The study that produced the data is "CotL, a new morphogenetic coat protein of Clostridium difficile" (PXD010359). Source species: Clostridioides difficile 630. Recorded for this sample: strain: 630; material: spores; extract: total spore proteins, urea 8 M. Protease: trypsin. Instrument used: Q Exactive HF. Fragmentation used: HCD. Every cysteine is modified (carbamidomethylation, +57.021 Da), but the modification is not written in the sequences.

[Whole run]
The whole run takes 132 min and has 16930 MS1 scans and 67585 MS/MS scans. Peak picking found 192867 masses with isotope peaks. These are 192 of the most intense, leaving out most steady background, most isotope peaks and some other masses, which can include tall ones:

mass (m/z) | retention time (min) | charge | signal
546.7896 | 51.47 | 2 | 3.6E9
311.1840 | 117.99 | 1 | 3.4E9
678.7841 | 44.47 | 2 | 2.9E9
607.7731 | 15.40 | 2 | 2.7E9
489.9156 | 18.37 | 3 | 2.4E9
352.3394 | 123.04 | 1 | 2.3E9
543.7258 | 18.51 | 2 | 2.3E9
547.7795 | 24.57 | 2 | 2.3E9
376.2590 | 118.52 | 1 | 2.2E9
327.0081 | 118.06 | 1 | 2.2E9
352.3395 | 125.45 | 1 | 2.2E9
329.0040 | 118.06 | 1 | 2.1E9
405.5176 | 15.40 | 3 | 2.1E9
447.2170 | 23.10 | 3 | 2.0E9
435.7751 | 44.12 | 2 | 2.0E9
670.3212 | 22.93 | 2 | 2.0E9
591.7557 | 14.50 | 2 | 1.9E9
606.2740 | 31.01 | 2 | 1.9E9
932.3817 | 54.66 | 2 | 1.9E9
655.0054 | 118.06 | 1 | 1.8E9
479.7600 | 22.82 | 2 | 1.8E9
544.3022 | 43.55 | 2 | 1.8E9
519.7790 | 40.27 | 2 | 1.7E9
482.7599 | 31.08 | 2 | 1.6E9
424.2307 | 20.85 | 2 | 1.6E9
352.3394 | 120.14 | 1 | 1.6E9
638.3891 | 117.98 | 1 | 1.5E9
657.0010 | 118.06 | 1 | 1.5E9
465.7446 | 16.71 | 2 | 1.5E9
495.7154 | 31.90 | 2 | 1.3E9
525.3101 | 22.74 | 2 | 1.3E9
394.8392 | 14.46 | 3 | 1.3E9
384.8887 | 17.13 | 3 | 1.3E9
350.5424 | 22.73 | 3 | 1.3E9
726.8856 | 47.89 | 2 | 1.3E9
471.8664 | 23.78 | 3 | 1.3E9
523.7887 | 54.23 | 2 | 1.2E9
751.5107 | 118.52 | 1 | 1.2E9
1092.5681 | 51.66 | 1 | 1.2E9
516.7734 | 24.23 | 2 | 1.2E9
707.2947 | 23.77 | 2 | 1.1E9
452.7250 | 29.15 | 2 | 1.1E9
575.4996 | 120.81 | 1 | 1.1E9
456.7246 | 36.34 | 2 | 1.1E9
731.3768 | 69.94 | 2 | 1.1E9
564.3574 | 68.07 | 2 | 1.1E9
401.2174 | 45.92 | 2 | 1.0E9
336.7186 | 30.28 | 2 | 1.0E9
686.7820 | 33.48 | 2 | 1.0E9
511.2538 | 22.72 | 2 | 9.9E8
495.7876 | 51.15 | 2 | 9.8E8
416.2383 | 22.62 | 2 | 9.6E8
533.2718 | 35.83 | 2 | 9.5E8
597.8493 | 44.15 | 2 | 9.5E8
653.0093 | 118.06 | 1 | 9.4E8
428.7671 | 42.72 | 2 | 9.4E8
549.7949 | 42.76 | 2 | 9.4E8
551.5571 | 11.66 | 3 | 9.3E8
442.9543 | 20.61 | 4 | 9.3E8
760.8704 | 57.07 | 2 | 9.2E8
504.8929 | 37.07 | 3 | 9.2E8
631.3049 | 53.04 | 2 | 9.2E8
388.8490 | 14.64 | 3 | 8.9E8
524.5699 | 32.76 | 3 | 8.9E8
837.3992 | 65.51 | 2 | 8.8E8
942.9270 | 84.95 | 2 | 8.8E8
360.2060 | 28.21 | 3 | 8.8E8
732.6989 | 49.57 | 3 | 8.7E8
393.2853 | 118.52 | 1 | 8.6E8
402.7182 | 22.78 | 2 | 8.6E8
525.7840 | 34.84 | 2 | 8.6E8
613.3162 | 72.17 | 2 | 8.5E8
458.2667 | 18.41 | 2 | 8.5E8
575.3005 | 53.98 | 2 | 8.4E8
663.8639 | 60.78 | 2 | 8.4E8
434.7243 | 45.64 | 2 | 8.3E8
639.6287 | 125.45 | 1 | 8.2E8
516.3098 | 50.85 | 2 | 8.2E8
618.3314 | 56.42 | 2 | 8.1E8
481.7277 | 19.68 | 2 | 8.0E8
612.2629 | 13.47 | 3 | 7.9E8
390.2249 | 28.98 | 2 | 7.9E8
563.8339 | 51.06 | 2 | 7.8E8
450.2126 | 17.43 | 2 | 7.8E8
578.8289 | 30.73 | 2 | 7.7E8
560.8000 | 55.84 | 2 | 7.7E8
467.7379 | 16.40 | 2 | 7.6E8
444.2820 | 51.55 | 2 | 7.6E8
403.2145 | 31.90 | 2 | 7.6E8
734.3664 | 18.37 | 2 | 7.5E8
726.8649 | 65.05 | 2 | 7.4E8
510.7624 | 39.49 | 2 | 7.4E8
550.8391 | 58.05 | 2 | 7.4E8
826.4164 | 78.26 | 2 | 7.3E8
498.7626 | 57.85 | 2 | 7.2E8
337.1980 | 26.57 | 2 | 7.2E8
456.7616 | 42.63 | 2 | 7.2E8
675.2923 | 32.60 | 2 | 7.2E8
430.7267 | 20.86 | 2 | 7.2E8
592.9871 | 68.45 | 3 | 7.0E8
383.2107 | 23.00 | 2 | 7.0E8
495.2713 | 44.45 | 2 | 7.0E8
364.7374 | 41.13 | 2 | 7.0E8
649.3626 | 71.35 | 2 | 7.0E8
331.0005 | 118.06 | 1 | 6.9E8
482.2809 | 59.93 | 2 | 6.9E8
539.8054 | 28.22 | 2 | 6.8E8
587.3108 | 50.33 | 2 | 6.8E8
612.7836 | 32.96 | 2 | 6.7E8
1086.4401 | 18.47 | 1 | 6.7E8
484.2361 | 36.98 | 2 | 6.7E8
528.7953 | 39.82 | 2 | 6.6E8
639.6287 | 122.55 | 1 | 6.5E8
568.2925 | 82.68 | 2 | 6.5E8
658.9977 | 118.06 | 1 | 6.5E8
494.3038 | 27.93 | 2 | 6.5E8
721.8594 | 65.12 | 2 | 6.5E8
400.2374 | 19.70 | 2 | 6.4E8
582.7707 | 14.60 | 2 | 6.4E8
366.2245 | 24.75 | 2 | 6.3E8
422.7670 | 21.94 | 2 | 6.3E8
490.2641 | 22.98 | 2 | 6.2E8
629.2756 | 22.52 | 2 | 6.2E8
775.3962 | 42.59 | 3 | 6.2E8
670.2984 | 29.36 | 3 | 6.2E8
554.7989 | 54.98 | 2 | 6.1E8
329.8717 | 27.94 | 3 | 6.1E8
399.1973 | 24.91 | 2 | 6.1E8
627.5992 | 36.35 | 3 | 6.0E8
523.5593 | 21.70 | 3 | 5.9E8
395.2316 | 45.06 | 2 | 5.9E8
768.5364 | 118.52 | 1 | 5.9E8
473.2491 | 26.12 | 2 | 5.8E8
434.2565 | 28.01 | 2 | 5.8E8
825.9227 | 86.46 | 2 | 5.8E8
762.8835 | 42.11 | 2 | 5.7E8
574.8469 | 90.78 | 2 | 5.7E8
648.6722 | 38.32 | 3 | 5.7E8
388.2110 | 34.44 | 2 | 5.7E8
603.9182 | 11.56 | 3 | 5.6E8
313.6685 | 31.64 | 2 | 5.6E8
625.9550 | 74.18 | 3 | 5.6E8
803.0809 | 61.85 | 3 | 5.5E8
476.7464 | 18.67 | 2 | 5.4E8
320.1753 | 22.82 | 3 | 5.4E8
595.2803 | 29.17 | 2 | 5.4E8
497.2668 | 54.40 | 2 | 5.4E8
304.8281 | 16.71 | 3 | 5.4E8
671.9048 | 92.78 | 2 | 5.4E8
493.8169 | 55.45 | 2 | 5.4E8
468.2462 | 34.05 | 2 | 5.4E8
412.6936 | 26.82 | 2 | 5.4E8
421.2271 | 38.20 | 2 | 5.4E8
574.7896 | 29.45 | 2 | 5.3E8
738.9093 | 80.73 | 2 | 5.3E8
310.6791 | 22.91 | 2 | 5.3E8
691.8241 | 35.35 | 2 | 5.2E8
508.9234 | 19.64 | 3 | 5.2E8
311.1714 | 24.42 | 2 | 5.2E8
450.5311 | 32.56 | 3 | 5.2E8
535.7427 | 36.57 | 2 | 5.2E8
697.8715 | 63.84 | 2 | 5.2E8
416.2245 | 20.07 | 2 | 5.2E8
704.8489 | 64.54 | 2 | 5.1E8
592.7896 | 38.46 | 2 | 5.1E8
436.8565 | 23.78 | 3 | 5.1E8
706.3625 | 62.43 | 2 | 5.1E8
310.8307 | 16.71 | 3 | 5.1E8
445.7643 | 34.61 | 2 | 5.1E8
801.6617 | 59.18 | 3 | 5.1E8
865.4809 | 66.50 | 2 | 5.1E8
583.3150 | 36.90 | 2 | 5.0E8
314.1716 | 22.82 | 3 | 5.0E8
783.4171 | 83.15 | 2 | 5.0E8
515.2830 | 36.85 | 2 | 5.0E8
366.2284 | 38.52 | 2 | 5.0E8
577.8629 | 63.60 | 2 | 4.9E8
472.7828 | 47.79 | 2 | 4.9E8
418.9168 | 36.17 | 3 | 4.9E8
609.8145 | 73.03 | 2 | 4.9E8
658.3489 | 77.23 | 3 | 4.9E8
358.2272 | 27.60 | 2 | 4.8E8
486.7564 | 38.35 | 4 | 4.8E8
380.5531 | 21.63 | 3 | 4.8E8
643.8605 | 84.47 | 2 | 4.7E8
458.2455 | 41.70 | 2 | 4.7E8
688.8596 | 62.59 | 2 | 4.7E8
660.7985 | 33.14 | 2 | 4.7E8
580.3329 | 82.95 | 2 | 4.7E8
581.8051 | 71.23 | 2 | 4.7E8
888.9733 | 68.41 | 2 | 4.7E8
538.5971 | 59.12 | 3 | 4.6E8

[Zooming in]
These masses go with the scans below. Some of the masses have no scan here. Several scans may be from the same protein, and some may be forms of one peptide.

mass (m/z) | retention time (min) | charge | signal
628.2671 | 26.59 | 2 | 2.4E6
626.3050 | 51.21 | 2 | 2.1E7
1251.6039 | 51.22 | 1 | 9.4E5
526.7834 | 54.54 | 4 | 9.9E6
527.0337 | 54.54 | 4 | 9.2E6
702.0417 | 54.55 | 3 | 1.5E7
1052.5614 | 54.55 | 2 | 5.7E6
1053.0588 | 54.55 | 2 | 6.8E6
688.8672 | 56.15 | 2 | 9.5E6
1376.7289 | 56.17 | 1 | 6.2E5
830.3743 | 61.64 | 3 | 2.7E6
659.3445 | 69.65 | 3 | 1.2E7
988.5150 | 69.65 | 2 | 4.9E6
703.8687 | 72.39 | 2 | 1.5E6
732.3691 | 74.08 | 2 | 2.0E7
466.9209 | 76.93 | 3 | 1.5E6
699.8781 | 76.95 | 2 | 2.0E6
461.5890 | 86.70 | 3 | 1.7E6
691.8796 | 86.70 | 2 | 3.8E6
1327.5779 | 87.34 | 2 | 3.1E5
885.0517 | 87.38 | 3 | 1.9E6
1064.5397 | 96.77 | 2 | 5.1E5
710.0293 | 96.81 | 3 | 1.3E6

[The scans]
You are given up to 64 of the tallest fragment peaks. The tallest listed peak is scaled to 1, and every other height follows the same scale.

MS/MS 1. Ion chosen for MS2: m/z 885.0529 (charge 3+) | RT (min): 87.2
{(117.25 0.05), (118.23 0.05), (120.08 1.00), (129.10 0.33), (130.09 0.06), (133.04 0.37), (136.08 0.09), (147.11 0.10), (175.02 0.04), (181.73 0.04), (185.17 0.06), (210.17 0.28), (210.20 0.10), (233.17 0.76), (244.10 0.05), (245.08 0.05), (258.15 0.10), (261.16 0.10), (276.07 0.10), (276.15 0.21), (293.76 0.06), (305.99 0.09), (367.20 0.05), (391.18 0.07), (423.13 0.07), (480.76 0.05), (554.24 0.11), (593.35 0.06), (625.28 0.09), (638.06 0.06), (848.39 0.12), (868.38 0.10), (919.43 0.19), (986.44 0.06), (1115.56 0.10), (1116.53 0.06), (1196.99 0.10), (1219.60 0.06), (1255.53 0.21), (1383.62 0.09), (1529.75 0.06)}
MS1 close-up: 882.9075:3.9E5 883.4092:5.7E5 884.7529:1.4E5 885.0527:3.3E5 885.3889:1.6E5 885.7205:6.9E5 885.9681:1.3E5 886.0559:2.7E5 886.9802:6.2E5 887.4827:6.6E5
Peak annotations: 147.11 = y1, 276.15 = y2, 391.18 = y3, 554.24 = y4, 625.28 = y5, 868.38 = y7, 1255.53 = y10, 1383.62 = y11, 1196.99 = y19^2, 261.16 = b2, 129.10 = y1-H2O, 130.09 = y1-NH3, 258.15 = y2-H2O, 233.17 = a2, 245.08 = ED internal, 276.07 = CD internal, 423.13 = CDF internal, 120.08 = immonium F, 133.04 = immonium C(cam), 136.08 = immonium Y
Peptide call: FLCDFTEDEIKNCIENAYDEK
Reliability: 90%
Protein: Threonine synthase (thrC, Q185Q9)

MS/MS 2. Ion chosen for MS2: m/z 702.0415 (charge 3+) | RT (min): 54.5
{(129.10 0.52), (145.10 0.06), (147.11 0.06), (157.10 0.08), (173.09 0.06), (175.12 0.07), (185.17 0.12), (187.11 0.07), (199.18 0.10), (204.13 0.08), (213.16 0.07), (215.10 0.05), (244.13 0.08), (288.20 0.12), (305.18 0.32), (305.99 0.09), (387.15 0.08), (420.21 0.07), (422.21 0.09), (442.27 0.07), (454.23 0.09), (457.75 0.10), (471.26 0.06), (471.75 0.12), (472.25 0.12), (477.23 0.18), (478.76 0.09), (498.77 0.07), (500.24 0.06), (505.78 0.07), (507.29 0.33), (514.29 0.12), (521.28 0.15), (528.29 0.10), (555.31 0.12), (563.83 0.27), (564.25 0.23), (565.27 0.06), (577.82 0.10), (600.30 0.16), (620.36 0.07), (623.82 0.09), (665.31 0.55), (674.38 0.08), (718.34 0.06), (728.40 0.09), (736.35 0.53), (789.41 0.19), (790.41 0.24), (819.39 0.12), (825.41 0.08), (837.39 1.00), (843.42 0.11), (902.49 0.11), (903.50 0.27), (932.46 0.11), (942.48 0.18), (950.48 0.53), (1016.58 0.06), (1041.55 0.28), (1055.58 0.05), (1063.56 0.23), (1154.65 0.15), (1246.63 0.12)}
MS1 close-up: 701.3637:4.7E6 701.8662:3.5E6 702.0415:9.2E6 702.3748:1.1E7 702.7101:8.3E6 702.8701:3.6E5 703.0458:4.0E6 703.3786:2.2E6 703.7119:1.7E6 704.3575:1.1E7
Peak annotations: 147.11 = y1, 204.13 = y2, 305.18 = y3, 420.21 = y4, 477.23 = y5, 665.31 = y7, 736.35 = y8, 837.39 = y9, 950.48 = y10, 1063.56 = y11, 244.13 = b2, 471.26 = b4, 600.30 = b5, 728.40 = b6, 843.42 = b7, 422.21 = b7^2, 942.48 = b8, 471.75 = b8^2, 1041.55 = b9, 521.28 = b9^2, 1154.65 = b10, 577.82 = b10^2, 129.10 = y1-H2O, 187.11 = y2-NH3, 718.34 = y8-H2O, 819.39 = y9-H2O, 932.46 = y10-H2O, 454.23 = b4-NH3, 825.41 = b7-H2O, 145.10 = TA-CO internal, 173.09 = TA internal, 185.17 = VI-CO internal, 213.16 = VI internal, 215.10 = DV internal, 442.27 = KDVV internal, 472.25 = b8^2 M+1
Peptide call: KDNLEKDVVILTATSGDTGK
Reliability: 99%
Protein: Threonine synthase (thrC, Q185Q9)

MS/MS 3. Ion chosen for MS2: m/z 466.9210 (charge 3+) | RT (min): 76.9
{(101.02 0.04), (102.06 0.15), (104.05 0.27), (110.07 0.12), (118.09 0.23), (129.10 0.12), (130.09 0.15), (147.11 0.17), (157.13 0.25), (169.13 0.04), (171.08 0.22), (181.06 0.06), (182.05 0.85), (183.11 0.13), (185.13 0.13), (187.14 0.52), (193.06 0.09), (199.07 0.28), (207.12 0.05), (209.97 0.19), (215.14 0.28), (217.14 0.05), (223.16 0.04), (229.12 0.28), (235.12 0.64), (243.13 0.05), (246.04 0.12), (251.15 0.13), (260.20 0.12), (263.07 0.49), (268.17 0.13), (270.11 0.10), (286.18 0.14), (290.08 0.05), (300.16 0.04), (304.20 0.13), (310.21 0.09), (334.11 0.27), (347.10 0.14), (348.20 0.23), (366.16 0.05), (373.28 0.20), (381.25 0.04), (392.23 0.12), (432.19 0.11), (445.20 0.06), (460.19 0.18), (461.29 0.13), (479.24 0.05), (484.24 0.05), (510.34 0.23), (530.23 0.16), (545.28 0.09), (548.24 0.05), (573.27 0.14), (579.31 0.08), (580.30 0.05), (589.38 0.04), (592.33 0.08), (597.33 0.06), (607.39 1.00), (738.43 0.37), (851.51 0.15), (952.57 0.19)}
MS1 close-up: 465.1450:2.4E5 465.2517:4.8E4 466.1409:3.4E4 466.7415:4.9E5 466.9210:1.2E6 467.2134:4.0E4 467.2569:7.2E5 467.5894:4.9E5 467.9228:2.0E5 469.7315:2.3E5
Peak annotations: 147.11 = y1, 260.20 = y2, 373.28 = y3, 187.14 = y3^2, 510.34 = y4, 607.39 = y5, 304.20 = y5^2, 738.43 = y6, 851.51 = y7, 952.57 = y8, 263.07 = b2, 334.11 = b3, 548.24 = b5, 129.10 = y1-H2O, 130.09 = y1-NH3, 199.07 = b2-CH4SO, 270.11 = b3-CH4SO, 484.24 = b5-CH4SO, 530.23 = b5-H2O, 597.33 = b6-CH4SO, 157.13 = AL-CO internal, 185.13 = AL internal, 207.12 = PH-CO internal, 215.14 = LT internal, 223.16 = HL-CO internal, 235.12 = PH internal, 251.15 = HL internal, 268.17 = ALT-H2O internal, 286.18 = ALT internal, 348.20 = PHL internal, 366.16 = MPH internal, 461.29 = PHLL internal, 479.24 = IMPH internal, 104.05 = immonium M, 110.07 = immonium H
Peptide call: DM(+15.99)ALTIMPHLLK
Reliability: 99%
Protein: Threonine synthase (thrC, Q185Q9)

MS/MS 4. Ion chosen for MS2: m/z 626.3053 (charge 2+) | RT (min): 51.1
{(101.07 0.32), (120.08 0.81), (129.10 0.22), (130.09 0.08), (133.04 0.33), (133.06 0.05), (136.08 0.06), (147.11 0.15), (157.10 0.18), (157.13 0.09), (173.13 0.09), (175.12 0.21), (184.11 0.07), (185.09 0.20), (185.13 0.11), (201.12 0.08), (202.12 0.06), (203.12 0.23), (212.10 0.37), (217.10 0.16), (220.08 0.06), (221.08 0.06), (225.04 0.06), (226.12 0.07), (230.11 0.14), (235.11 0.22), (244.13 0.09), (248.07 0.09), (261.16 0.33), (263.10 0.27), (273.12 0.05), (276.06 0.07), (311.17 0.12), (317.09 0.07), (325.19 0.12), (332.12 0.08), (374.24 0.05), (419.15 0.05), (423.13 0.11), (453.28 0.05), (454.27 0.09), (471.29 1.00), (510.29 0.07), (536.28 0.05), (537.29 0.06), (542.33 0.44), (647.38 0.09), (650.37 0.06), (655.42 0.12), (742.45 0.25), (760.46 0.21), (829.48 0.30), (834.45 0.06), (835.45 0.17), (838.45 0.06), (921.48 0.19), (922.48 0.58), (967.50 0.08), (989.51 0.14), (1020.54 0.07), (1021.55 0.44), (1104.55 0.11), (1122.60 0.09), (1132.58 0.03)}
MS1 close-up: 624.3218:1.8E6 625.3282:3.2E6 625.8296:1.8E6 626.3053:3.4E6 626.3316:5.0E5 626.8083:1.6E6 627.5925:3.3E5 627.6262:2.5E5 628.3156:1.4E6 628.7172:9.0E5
Peak annotations: 147.11 = y1, 261.16 = y2, 374.24 = y3, 471.29 = y4, 542.33 = y5, 655.42 = y6, 742.45 = y7, 829.48 = y8, 989.51 = y9, 1104.55 = y10, 263.10 = b2, 423.13 = b3, 129.10 = y1-H2O, 130.09 = y1-NH3, 244.13 = y2-NH3, 453.28 = y4-H2O, 454.27 = y4-NH3, 235.11 = a2, 157.13 = IA-CO internal, 173.13 = SI-CO internal, 185.13 = IA internal, 201.12 = SI internal, 220.08 = CS-CO internal, 248.07 = CS internal, 276.06 = DC internal, 325.19 = PLN internal, 120.08 = immonium F, 133.04 = immonium C(cam)
Peptide call: FDCSSIAPLNK
Reliability: 99%
Protein: Threonine synthase (thrC, Q185Q9)

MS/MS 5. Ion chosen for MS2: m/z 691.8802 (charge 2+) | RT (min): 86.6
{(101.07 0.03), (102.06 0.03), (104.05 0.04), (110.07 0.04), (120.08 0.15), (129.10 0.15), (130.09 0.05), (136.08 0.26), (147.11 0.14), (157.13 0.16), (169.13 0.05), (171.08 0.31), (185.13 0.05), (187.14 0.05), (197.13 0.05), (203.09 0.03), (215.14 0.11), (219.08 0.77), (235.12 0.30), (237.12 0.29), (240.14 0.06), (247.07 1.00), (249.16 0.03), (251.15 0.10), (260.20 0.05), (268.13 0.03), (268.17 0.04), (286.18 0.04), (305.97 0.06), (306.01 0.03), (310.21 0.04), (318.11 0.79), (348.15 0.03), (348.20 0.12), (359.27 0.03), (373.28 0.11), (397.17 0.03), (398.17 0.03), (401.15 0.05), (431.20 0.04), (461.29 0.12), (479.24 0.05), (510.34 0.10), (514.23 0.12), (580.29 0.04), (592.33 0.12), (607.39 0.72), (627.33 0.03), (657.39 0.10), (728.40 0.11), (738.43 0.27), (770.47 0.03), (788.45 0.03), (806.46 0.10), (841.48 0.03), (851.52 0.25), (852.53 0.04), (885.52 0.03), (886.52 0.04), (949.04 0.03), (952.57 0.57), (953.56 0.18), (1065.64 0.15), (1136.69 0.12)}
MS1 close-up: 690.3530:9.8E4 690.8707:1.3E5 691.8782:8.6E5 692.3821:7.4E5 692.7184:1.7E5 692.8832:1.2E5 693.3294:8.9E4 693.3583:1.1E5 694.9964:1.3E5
Relative to scan 3, the neutral mass is about 16.00 Da lighter. Shared peaks include scan 3's y1, y2, y3, y4, y5, y6, y7 and y8. Shifted by that mass: that scan's b2 to 247.07, b3 to 318.11.
Peak annotations: 147.11 = y1, 260.20 = y2, 373.28 = y3, 510.34 = y4, 607.39 = y5, 738.43 = y6, 851.52 = y7, 952.57 = y8, 1065.64 = y9, 1136.69 = y10, 247.07 = b2, 318.11 = b3, 431.20 = b4, 129.10 = y1-H2O, 130.09 = y1-NH3, 514.23 = b5-H2O, 219.08 = a2, 157.13 = AL-CO internal, 185.13 = AL internal, 187.14 = LT-CO internal, 197.13 = LT-H2O internal, 203.09 = MA internal, 215.14 = LT internal, 235.12 = PH internal, 251.15 = HL internal, 268.17 = ALT-H2O internal, 286.18 = ALT internal, 348.20 = PHL internal, 461.29 = PHLL internal, 479.24 = IMPH internal, 104.05 = immonium M, 110.07 = immonium H
Peptide call: DMALTIMPHLLK
Reliability: 99%
Protein: Threonine synthase (thrC, Q185Q9)

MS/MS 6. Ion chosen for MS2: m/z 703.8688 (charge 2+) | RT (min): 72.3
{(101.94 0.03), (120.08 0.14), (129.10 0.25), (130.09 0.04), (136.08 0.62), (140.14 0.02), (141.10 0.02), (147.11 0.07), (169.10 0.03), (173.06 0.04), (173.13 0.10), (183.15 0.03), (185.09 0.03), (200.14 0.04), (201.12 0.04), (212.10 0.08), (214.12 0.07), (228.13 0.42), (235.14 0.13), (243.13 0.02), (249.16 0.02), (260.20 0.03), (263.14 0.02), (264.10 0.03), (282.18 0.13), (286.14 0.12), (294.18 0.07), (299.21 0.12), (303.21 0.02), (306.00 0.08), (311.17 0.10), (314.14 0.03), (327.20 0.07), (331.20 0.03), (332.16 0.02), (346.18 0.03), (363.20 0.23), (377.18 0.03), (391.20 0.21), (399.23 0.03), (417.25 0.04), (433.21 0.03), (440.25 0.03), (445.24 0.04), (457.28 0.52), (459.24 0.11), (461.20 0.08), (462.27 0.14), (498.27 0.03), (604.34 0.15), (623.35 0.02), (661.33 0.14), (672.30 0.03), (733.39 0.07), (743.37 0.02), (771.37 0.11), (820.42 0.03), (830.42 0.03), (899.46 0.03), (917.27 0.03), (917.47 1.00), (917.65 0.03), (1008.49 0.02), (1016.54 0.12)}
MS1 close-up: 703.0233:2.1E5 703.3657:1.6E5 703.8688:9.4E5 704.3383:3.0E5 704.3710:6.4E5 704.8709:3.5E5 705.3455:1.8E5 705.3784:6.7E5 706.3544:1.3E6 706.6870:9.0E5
Peak annotations: 147.11 = y1, 457.28 = y4, 604.34 = y5, 733.39 = y6, 820.42 = y7, 917.47 = y8, 459.24 = y8^2, 1016.54 = y9, 228.13 = b3, 391.20 = b4, 129.10 = y1-H2O, 130.09 = y1-NH3, 440.25 = y4-NH3, 899.46 = y8-H2O, 200.14 = a3, 363.20 = a4, 185.09 = PS internal, 212.10 = PN internal, 214.12 = NV internal, 235.14 = YV-CO internal, 263.14 = YV internal, 311.17 = PNV internal, 314.14 = PSE internal, 461.20 = PSEF internal, 120.08 = immonium F, 136.08 = immonium Y
Peptide call: GGLYVPSEFPNVK
Reliability: 99%
Protein: Threonine synthase (thrC, Q185Q9)

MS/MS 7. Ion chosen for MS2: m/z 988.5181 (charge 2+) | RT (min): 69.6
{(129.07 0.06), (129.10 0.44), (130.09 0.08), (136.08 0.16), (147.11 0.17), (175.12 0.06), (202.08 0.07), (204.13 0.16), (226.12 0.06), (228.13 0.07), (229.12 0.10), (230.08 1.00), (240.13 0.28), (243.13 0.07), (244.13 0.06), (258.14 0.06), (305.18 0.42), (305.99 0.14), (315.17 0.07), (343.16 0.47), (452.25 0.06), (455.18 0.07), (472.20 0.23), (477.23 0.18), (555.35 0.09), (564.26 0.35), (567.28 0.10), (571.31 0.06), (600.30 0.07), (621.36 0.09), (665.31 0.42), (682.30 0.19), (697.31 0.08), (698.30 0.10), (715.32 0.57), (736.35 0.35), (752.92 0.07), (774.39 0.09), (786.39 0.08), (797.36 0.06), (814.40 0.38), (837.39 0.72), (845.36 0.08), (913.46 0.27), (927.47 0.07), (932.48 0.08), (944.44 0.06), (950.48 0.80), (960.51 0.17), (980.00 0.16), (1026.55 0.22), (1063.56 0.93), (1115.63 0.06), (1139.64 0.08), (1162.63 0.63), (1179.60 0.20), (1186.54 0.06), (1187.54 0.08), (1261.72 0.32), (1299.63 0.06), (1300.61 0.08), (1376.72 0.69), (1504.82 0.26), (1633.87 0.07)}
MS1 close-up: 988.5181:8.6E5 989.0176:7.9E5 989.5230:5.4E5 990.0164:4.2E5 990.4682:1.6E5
Compared with scan 2, the neutral mass is about 128.08 Da lighter. Recurring here: that scan's y2, y3, y5, y7, y8, y9, y10 and y11. Shifted by that mass: that scan's b6 to 600.30 (b5 here), b7 to 715.32 (b6 here), b8 to 814.40 (b7 here), b9 to 913.46 (b8 here), b10 to 1026.55 (b9 here).
Peak annotations: 147.11 = y1, 204.13 = y2, 305.18 = y3, 477.23 = y5, 564.26 = y6, 665.31 = y7, 736.35 = y8, 837.39 = y9, 950.48 = y10, 1063.56 = y11, 1162.63 = y12, 1261.72 = y13, 1376.72 = y14, 1504.82 = y15, 752.92 = y15^2, 1633.87 = y16, 230.08 = b2, 343.16 = b3, 472.20 = b4, 600.30 = b5, 715.32 = b6, 814.40 = b7, 913.46 = b8, 1026.55 = b9, 1139.64 = b10, 129.10 = y1-H2O, 130.09 = y1-NH3, 932.48 = y10-H2O, 455.18 = b4-NH3, 697.31 = b6-H2O, 698.30 = b6-NH3, 797.36 = b7-NH3, 202.08 = a2, 315.17 = a3, 980.00 = precursor-NH3^2, 228.13 = NL internal, 240.13 = EK-H2O internal, 243.13 = LE internal, 244.13 = KD internal, 258.14 = EK internal
Peptide call: DNLEKDVVILTATSGDTGK
Reliability: 90%
Protein: Threonine synthase (thrC, Q185Q9)

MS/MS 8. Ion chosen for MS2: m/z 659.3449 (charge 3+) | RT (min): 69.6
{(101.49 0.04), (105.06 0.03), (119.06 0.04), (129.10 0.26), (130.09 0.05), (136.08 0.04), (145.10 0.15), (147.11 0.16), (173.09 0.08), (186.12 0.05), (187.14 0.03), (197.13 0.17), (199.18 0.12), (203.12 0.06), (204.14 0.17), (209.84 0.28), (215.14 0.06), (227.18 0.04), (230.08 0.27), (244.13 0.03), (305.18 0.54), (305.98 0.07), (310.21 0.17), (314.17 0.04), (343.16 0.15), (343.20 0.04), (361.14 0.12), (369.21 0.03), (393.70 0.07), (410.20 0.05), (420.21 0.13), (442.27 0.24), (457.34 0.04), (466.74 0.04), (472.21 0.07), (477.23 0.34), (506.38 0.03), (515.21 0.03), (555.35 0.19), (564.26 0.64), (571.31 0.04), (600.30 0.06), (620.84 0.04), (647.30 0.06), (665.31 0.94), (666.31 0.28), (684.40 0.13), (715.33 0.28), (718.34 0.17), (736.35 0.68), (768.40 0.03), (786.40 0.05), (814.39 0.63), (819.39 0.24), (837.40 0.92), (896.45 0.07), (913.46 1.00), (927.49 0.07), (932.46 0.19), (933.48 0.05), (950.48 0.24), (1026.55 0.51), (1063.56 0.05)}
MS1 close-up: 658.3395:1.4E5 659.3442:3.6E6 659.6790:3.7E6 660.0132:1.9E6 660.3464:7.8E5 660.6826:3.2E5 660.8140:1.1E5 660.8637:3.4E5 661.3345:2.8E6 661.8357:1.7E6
Same neutral mass as scan 7, in a different charge state and at about the same time. Shared peaks include that scan's y3, y5, y6, y7, y8, y9, y10 and y11.
Peak annotations: 147.11 = y1, 204.14 = y2, 305.18 = y3, 420.21 = y4, 477.23 = y5, 564.26 = y6, 665.31 = y7, 736.35 = y8, 837.40 = y9, 950.48 = y10, 1063.56 = y11, 230.08 = b2, 343.16 = b3, 472.21 = b4, 600.30 = b5, 715.33 = b6, 814.39 = b7, 913.46 = b8, 1026.55 = b9, 620.84 = b11^2, 129.10 = y1-H2O, 130.09 = y1-NH3, 186.12 = y2-H2O, 647.30 = y7-H2O, 718.34 = y8-H2O, 819.39 = y9-H2O, 410.20 = y9-H2O^2, 932.46 = y10-H2O, 466.74 = y10-H2O^2, 896.45 = b8-NH3, 786.40 = a7, 145.10 = TA-CO internal, 173.09 = TA internal, 187.14 = LT-CO internal, 197.13 = LT-H2O internal, 199.18 = IL-CO internal, 215.14 = LT internal, 227.18 = IL internal, 244.13 = KD internal, 314.17 = DVV internal, 361.14 = TSGD internal, 442.27 = KDVV internal
Peptide call: DNLEKDVVILTATSGDTGK
Reliability: 99%
Protein: Threonine synthase (thrC, Q185Q9)

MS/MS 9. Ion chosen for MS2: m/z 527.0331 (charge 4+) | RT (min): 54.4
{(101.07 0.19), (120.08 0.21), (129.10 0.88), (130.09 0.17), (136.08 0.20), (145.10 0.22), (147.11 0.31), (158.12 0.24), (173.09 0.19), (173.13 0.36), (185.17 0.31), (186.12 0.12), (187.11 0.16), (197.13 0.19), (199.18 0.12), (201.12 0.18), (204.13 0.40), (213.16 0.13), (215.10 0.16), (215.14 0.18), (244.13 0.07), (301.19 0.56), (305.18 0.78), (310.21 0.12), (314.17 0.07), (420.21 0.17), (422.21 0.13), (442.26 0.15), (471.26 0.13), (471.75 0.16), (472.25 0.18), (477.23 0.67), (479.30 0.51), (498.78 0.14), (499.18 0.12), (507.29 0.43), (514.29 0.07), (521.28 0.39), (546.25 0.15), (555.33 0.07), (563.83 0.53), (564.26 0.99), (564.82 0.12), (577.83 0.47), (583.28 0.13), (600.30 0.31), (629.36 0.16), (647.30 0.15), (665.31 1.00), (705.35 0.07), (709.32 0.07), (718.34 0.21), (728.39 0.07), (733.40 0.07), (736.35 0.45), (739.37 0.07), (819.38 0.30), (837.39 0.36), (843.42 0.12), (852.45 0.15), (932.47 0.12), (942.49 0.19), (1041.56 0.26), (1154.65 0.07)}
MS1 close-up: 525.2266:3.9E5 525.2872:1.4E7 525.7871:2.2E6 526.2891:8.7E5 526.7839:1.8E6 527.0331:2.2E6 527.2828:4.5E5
Peak annotations: 147.11 = y1, 204.13 = y2, 305.18 = y3, 420.21 = y4, 477.23 = y5, 564.26 = y6, 665.31 = y7, 736.35 = y8, 244.13 = b2, 471.26 = b4, 600.30 = b5, 728.39 = b6, 843.42 = b7, 422.21 = b7^2, 942.49 = b8, 471.75 = b8^2, 1041.56 = b9, 521.28 = b9^2, 1154.65 = b10, 577.83 = b10^2, 514.29 = b14^3, 129.10 = y1-H2O, 130.09 = y1-NH3, 186.12 = y2-H2O, 187.11 = y2-NH3, 546.25 = y6-H2O, 647.30 = y7-H2O, 718.34 = y8-H2O, 819.38 = y9-H2O, 932.47 = y10-H2O, 583.28 = b5-NH3, 145.10 = TA-CO internal, 173.09 = TA internal, 185.17 = VI-CO internal, 197.13 = LT-H2O internal, 213.16 = VI internal, 215.10 = DV internal, 215.14 = LT internal, 314.17 = DVV internal, 442.26 = KDVV internal, 472.25 = b8^2 M+1
Peptide call: KDNLEKDVVILTATSGDTGK selected as M+1
Reliability: 99%
Protein: Threonine synthase (thrC, Q185Q9)

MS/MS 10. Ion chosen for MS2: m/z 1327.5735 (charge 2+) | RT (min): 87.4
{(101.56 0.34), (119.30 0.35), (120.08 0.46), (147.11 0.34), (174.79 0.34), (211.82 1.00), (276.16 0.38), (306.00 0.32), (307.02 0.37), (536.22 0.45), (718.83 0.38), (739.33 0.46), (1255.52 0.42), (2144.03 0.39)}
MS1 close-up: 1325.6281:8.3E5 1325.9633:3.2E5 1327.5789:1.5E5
Peak annotations: 147.11 = y1, 276.16 = y2, 739.33 = y6, 1255.52 = y10, 536.22 = b4, 120.08 = immonium F
Peptide call: FLCDFTEDEIKNCIENAYDEK selected as M+1
Reliability: 90%
Protein: Threonine synthase (thrC, Q185Q9)

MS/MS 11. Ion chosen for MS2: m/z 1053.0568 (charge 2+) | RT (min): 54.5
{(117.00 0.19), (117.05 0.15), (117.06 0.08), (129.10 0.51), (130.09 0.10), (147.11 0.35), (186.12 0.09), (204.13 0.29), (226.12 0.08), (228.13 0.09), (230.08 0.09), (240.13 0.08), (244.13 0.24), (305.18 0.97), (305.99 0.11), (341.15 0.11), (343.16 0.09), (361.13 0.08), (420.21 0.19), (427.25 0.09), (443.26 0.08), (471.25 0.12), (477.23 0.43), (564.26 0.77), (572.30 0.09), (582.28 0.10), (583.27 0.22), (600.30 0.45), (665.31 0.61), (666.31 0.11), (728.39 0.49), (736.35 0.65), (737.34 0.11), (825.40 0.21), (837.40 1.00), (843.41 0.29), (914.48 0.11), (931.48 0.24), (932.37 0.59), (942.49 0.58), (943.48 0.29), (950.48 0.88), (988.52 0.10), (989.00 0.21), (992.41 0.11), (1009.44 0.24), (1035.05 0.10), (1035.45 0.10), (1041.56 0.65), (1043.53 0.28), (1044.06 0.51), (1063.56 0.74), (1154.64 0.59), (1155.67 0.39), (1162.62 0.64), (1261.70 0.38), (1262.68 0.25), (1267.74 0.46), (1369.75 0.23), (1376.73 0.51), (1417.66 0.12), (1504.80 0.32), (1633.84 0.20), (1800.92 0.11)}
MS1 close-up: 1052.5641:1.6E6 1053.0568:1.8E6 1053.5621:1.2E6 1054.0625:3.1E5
Peak annotations: 147.11 = y1, 204.13 = y2, 305.18 = y3, 420.21 = y4, 477.23 = y5, 564.26 = y6, 665.31 = y7, 736.35 = y8, 837.40 = y9, 950.48 = y10, 1063.56 = y11, 1162.62 = y12, 1261.70 = y13, 1376.73 = y14, 1504.80 = y15, 1633.84 = y16, 988.52 = y19^2, 244.13 = b2, 471.25 = b4, 600.30 = b5, 728.39 = b6, 843.41 = b7, 942.49 = b8, 1041.56 = b9, 1154.64 = b10, 1267.74 = b11, 129.10 = y1-H2O, 130.09 = y1-NH3, 186.12 = y2-H2O, 226.12 = b2-H2O, 341.15 = b3-NH3, 582.28 = b5-H2O, 583.27 = b5-NH3, 825.40 = b7-H2O, 443.26 = a4, 1043.53 = precursor-H2O^2, 1044.06 = precursor-NH3^2, 228.13 = NL internal, 230.08 = DN internal, 343.16 = DNL internal
Peptide call: KDNLEKDVVILTATSGDTGK selected as M+1
Reliability: 99%
Protein: Threonine synthase (thrC, Q185Q9)

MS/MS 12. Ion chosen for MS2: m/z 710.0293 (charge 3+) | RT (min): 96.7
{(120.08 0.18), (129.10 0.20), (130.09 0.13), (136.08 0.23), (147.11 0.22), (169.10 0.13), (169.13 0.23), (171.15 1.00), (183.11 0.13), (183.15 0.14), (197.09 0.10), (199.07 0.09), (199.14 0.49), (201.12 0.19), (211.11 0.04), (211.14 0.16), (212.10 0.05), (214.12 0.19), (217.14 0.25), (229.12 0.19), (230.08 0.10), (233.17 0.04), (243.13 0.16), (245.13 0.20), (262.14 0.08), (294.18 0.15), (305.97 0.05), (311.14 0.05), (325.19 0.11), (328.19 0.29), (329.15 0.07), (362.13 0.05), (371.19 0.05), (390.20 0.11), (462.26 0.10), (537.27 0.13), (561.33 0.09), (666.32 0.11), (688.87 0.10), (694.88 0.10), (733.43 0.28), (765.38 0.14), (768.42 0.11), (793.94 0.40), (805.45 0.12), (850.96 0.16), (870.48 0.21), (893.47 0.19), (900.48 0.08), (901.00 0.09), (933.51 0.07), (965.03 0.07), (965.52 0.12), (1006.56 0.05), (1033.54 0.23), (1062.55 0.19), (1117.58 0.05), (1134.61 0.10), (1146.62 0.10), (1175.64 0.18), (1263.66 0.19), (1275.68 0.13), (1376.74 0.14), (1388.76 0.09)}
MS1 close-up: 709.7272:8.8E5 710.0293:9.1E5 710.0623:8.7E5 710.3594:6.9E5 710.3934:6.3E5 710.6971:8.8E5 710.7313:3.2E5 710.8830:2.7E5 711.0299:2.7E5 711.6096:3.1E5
Peak annotations: 147.11 = y1, 294.18 = y2, 183.11 = y3^2, 733.43 = y7, 870.48 = y8, 1033.54 = y9, 1275.68 = y11, 1388.76 = y12, 694.88 = y12^2, 768.42 = y13^2, 900.48 = y15^2, 214.12 = b2, 329.15 = b3, 129.10 = y1-H2O, 130.09 = y1-NH3, 197.09 = b2-NH3, 311.14 = b3-H2O, 120.08 = immonium F, 136.08 = immonium Y
Peptide call: VNDTYFLELYHGPTLAFK
Reliability: 99%
Protein: Threonine synthase (thrC, Q185Q9)

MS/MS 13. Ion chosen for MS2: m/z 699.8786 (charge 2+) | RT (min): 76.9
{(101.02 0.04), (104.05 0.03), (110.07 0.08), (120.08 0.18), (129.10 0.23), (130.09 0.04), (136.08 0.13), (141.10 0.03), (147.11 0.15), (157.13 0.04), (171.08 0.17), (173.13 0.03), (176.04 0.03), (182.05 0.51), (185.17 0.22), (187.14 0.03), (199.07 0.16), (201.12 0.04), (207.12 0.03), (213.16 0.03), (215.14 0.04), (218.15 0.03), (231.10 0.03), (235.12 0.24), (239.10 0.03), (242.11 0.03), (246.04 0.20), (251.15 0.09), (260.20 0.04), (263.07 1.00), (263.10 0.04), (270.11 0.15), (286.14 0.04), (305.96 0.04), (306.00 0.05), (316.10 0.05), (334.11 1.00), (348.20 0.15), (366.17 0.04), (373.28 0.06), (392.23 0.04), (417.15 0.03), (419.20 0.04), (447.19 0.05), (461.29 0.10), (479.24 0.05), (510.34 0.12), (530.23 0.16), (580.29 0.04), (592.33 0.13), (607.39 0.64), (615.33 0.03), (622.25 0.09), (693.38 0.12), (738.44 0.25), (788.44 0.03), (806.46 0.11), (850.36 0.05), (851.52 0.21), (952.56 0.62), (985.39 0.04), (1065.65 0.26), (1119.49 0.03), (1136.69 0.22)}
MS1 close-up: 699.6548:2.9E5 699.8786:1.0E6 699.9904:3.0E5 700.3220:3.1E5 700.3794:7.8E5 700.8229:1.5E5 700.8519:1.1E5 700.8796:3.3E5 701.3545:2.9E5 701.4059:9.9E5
Same neutral mass as scan 3, in a different charge state and at about the same time. The peaks in common include that scan's y1, y2, y3, y4, y5, y6, y7 and y8.
Peak annotations: 147.11 = y1, 260.20 = y2, 373.28 = y3, 510.34 = y4, 607.39 = y5, 738.44 = y6, 851.52 = y7, 952.56 = y8, 1065.65 = y9, 1136.69 = y10, 263.07 = b2, 334.11 = b3, 447.19 = b4, 129.10 = y1-H2O, 130.09 = y1-NH3, 199.07 = b2-CH4SO, 270.11 = b3-CH4SO, 316.10 = b3-H2O, 530.23 = b5-H2O, 419.20 = a4, 187.14 = LT-CO internal, 207.12 = PH-CO internal, 215.14 = LT internal, 235.12 = PH internal, 251.15 = HL internal, 348.20 = PHL internal, 461.29 = PHLL internal, 479.24 = IMPH internal, 104.05 = immonium M, 110.07 = immonium H
Peptide call: DM(+15.99)ALTIMPHLLK
Reliability: 99%
Protein: Threonine synthase (thrC, Q185Q9)

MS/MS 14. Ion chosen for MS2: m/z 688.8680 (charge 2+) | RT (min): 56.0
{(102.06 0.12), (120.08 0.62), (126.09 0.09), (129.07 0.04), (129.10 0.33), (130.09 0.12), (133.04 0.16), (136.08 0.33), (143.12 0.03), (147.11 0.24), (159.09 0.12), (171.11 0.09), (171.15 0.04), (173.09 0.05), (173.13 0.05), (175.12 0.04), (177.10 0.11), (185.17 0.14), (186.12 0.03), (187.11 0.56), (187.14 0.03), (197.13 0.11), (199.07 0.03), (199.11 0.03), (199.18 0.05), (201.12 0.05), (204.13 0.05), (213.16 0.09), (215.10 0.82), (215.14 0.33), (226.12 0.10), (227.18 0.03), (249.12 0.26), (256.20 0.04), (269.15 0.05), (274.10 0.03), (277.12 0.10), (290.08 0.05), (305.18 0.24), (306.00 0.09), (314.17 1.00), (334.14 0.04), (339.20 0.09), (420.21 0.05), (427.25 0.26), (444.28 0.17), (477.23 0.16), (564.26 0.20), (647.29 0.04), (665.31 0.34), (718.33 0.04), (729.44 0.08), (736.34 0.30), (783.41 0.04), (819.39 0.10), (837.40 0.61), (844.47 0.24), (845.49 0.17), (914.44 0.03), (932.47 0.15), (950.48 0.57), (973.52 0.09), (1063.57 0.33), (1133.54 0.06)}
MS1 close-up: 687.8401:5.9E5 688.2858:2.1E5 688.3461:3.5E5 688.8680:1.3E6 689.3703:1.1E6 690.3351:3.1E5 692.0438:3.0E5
Compared with scan 8, this peptide measures about 599.29 Da lighter. Recurring here: that scan's y4, y5, y6, y7, y8, y9, y10 and y11. Moved by the same mass: scan 8's b7 to 215.10 (b2 here), b8 to 314.17 (b3 here), b9 to 427.25 (b4 here).
Peak annotations: 147.11 = y1, 204.13 = y2, 305.18 = y3, 420.21 = y4, 477.23 = y5, 564.26 = y6, 665.31 = y7, 736.34 = y8, 837.40 = y9, 950.48 = y10, 1063.57 = y11, 215.10 = b2, 314.17 = b3, 427.25 = b4, 129.10 = y1-H2O, 130.09 = y1-NH3, 186.12 = y2-H2O, 647.29 = y7-H2O, 819.39 = y9-H2O, 932.47 = y10-H2O, 187.11 = a2, 173.09 = TA internal, 185.17 = VI-CO internal, 187.14 = LT-CO internal, 197.13 = LT-H2O internal, 199.18 = IL-CO internal, 213.16 = VI internal, 215.14 = LT internal, 227.18 = IL internal, 274.10 = GDT internal
Peptide call: DVVILTATSGDTGK
Reliability: 99%
Protein: Threonine synthase (thrC, Q185Q9)

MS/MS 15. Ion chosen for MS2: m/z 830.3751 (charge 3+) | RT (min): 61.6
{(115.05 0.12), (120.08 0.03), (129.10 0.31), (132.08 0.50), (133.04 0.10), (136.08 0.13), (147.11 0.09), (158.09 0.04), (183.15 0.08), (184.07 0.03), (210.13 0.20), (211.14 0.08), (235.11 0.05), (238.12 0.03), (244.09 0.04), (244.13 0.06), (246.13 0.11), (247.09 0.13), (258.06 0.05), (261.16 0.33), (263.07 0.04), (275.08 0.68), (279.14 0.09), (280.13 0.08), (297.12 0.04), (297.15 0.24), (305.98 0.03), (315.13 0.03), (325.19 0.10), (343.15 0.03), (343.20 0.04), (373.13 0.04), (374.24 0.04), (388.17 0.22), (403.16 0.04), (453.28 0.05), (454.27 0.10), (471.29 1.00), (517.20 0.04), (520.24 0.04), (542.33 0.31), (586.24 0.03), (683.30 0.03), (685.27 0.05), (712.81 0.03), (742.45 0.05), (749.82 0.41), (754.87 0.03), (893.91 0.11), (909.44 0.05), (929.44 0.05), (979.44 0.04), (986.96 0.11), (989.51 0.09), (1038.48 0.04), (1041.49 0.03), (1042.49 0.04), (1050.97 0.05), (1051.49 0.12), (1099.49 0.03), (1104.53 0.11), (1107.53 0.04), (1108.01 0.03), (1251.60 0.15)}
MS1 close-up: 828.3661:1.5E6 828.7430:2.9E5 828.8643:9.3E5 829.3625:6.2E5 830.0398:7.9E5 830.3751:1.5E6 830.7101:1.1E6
Peak annotations: 147.11 = y1, 261.16 = y2, 374.24 = y3, 471.29 = y4, 542.33 = y5, 742.45 = y7, 989.51 = y9, 1104.53 = y10, 1251.60 = y11, 754.87 = y13^2, 893.91 = y15^2, 929.44 = y16^2, 1050.97 = y18^2, 1107.53 = y19^2, 275.08 = b2, 388.17 = b3, 517.20 = b4, 129.10 = y1-H2O, 244.13 = y2-NH3, 453.28 = y4-H2O, 454.27 = y4-NH3, 1042.49 = y18-NH3^2, 258.06 = b2-NH3, 685.27 = b6-NH3, 247.09 = a2, 183.15 = PL-CO internal, 211.14 = PL internal, 235.11 = AY internal, 244.09 = EN internal, 315.13 = ENA internal, 325.19 = PLN internal, 403.16 = CIE internal, 520.24 = DEKF internal, 120.08 = immonium F, 133.04 = immonium C(cam), 136.08 = immonium Y
Peptide call: NCIENAYDEKFDCSSIAPLNK selected as M+1
Reliability: 90%
Other candidates: NCIEN(+0.98)AYDEKFDCSSIAPLNK (5%)
Deamidation and a 13C precursor both add about 1 Da.
Protein: Threonine synthase (thrC, Q185Q9)

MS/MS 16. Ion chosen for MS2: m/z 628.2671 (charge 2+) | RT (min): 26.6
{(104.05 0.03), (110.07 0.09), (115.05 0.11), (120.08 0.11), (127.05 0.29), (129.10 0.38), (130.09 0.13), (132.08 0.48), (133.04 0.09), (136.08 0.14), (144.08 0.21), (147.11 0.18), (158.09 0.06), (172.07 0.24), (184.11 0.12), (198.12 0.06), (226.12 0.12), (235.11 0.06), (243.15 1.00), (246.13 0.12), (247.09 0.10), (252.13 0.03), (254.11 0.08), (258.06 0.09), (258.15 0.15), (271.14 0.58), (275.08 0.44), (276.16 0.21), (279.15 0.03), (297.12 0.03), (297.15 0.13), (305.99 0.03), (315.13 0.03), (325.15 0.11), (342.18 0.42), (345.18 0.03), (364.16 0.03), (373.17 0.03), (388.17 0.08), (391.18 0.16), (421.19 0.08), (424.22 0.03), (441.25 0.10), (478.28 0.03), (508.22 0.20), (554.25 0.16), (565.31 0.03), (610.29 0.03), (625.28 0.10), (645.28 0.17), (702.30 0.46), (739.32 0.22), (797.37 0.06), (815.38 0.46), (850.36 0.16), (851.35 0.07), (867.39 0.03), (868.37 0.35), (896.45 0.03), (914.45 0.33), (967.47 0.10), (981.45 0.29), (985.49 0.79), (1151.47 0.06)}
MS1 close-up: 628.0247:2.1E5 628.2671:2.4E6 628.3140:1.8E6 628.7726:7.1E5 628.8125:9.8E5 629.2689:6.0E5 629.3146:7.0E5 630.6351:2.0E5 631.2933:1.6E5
Compared with scan 1, this peptide measures about 1397.62 Da lighter. Shared peaks include scan 1's y1, y2, y3, y4, y5 and y7.
Peak annotations: 147.11 = y1, 276.16 = y2, 391.18 = y3, 554.25 = y4, 625.28 = y5, 739.32 = y6, 868.37 = y7, 981.45 = y8, 275.08 = b2, 388.17 = b3, 129.10 = y1-H2O, 130.09 = y1-NH3, 258.15 = y2-H2O, 373.17 = y3-H2O, 850.36 = y7-H2O, 258.06 = b2-NH3, 247.09 = a2, 297.12 = ENA-H2O internal, 315.13 = ENA internal, 133.04 = immonium C(cam), 136.08 = immonium Y
Peptide call: NCIENAYDEK
Reliability: 99%
Protein: Threonine synthase (thrC, Q185Q9)

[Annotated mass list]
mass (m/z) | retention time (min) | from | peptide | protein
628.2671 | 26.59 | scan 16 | NCIENAYDEK | thrC
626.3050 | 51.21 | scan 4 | FDCSSIAPLNK | thrC
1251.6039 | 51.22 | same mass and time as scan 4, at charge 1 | FDCSSIAPLNK | thrC
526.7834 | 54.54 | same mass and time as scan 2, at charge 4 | KDNLEKDVVILTATSGDTGK | thrC
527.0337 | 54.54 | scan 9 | KDNLEKDVVILTATSGDTGK selected as M+1 | thrC
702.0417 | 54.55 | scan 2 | KDNLEKDVVILTATSGDTGK | thrC
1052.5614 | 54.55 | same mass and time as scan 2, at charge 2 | KDNLEKDVVILTATSGDTGK | thrC
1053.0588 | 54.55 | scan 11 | KDNLEKDVVILTATSGDTGK selected as M+1 | thrC
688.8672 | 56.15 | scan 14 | DVVILTATSGDTGK | thrC
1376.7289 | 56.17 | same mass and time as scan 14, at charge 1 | DVVILTATSGDTGK | thrC
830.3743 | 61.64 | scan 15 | NCIENAYDEKFDCSSIAPLNK selected as M+1 | thrC
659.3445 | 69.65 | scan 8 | DNLEKDVVILTATSGDTGK | thrC
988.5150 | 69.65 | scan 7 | DNLEKDVVILTATSGDTGK | thrC
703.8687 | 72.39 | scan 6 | GGLYVPSEFPNVK | thrC
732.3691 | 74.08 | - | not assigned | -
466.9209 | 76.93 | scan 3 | DM(+15.99)ALTIMPHLLK | thrC
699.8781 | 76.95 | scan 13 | DM(+15.99)ALTIMPHLLK | thrC
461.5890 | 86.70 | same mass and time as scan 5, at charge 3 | DMALTIMPHLLK | thrC
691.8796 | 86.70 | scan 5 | DMALTIMPHLLK | thrC
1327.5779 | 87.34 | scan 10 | FLCDFTEDEIKNCIENAYDEK selected as M+1 | thrC
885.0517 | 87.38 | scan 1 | FLCDFTEDEIKNCIENAYDEK | thrC
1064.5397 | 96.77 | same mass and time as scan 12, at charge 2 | VNDTYFLELYHGPTLAFK | thrC
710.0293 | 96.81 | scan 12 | VNDTYFLELYHGPTLAFK | thrC

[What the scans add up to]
- Scans 1, 2, 3, 4, 5, 6, 7, 8, 9, 10, 11, 12, 13, 14, 15 and 16: 10 peptides of Threonine synthase (thrC, Q185Q9). These scans cover residues 27-39, 61-122 and 127-146 of its 493 residues.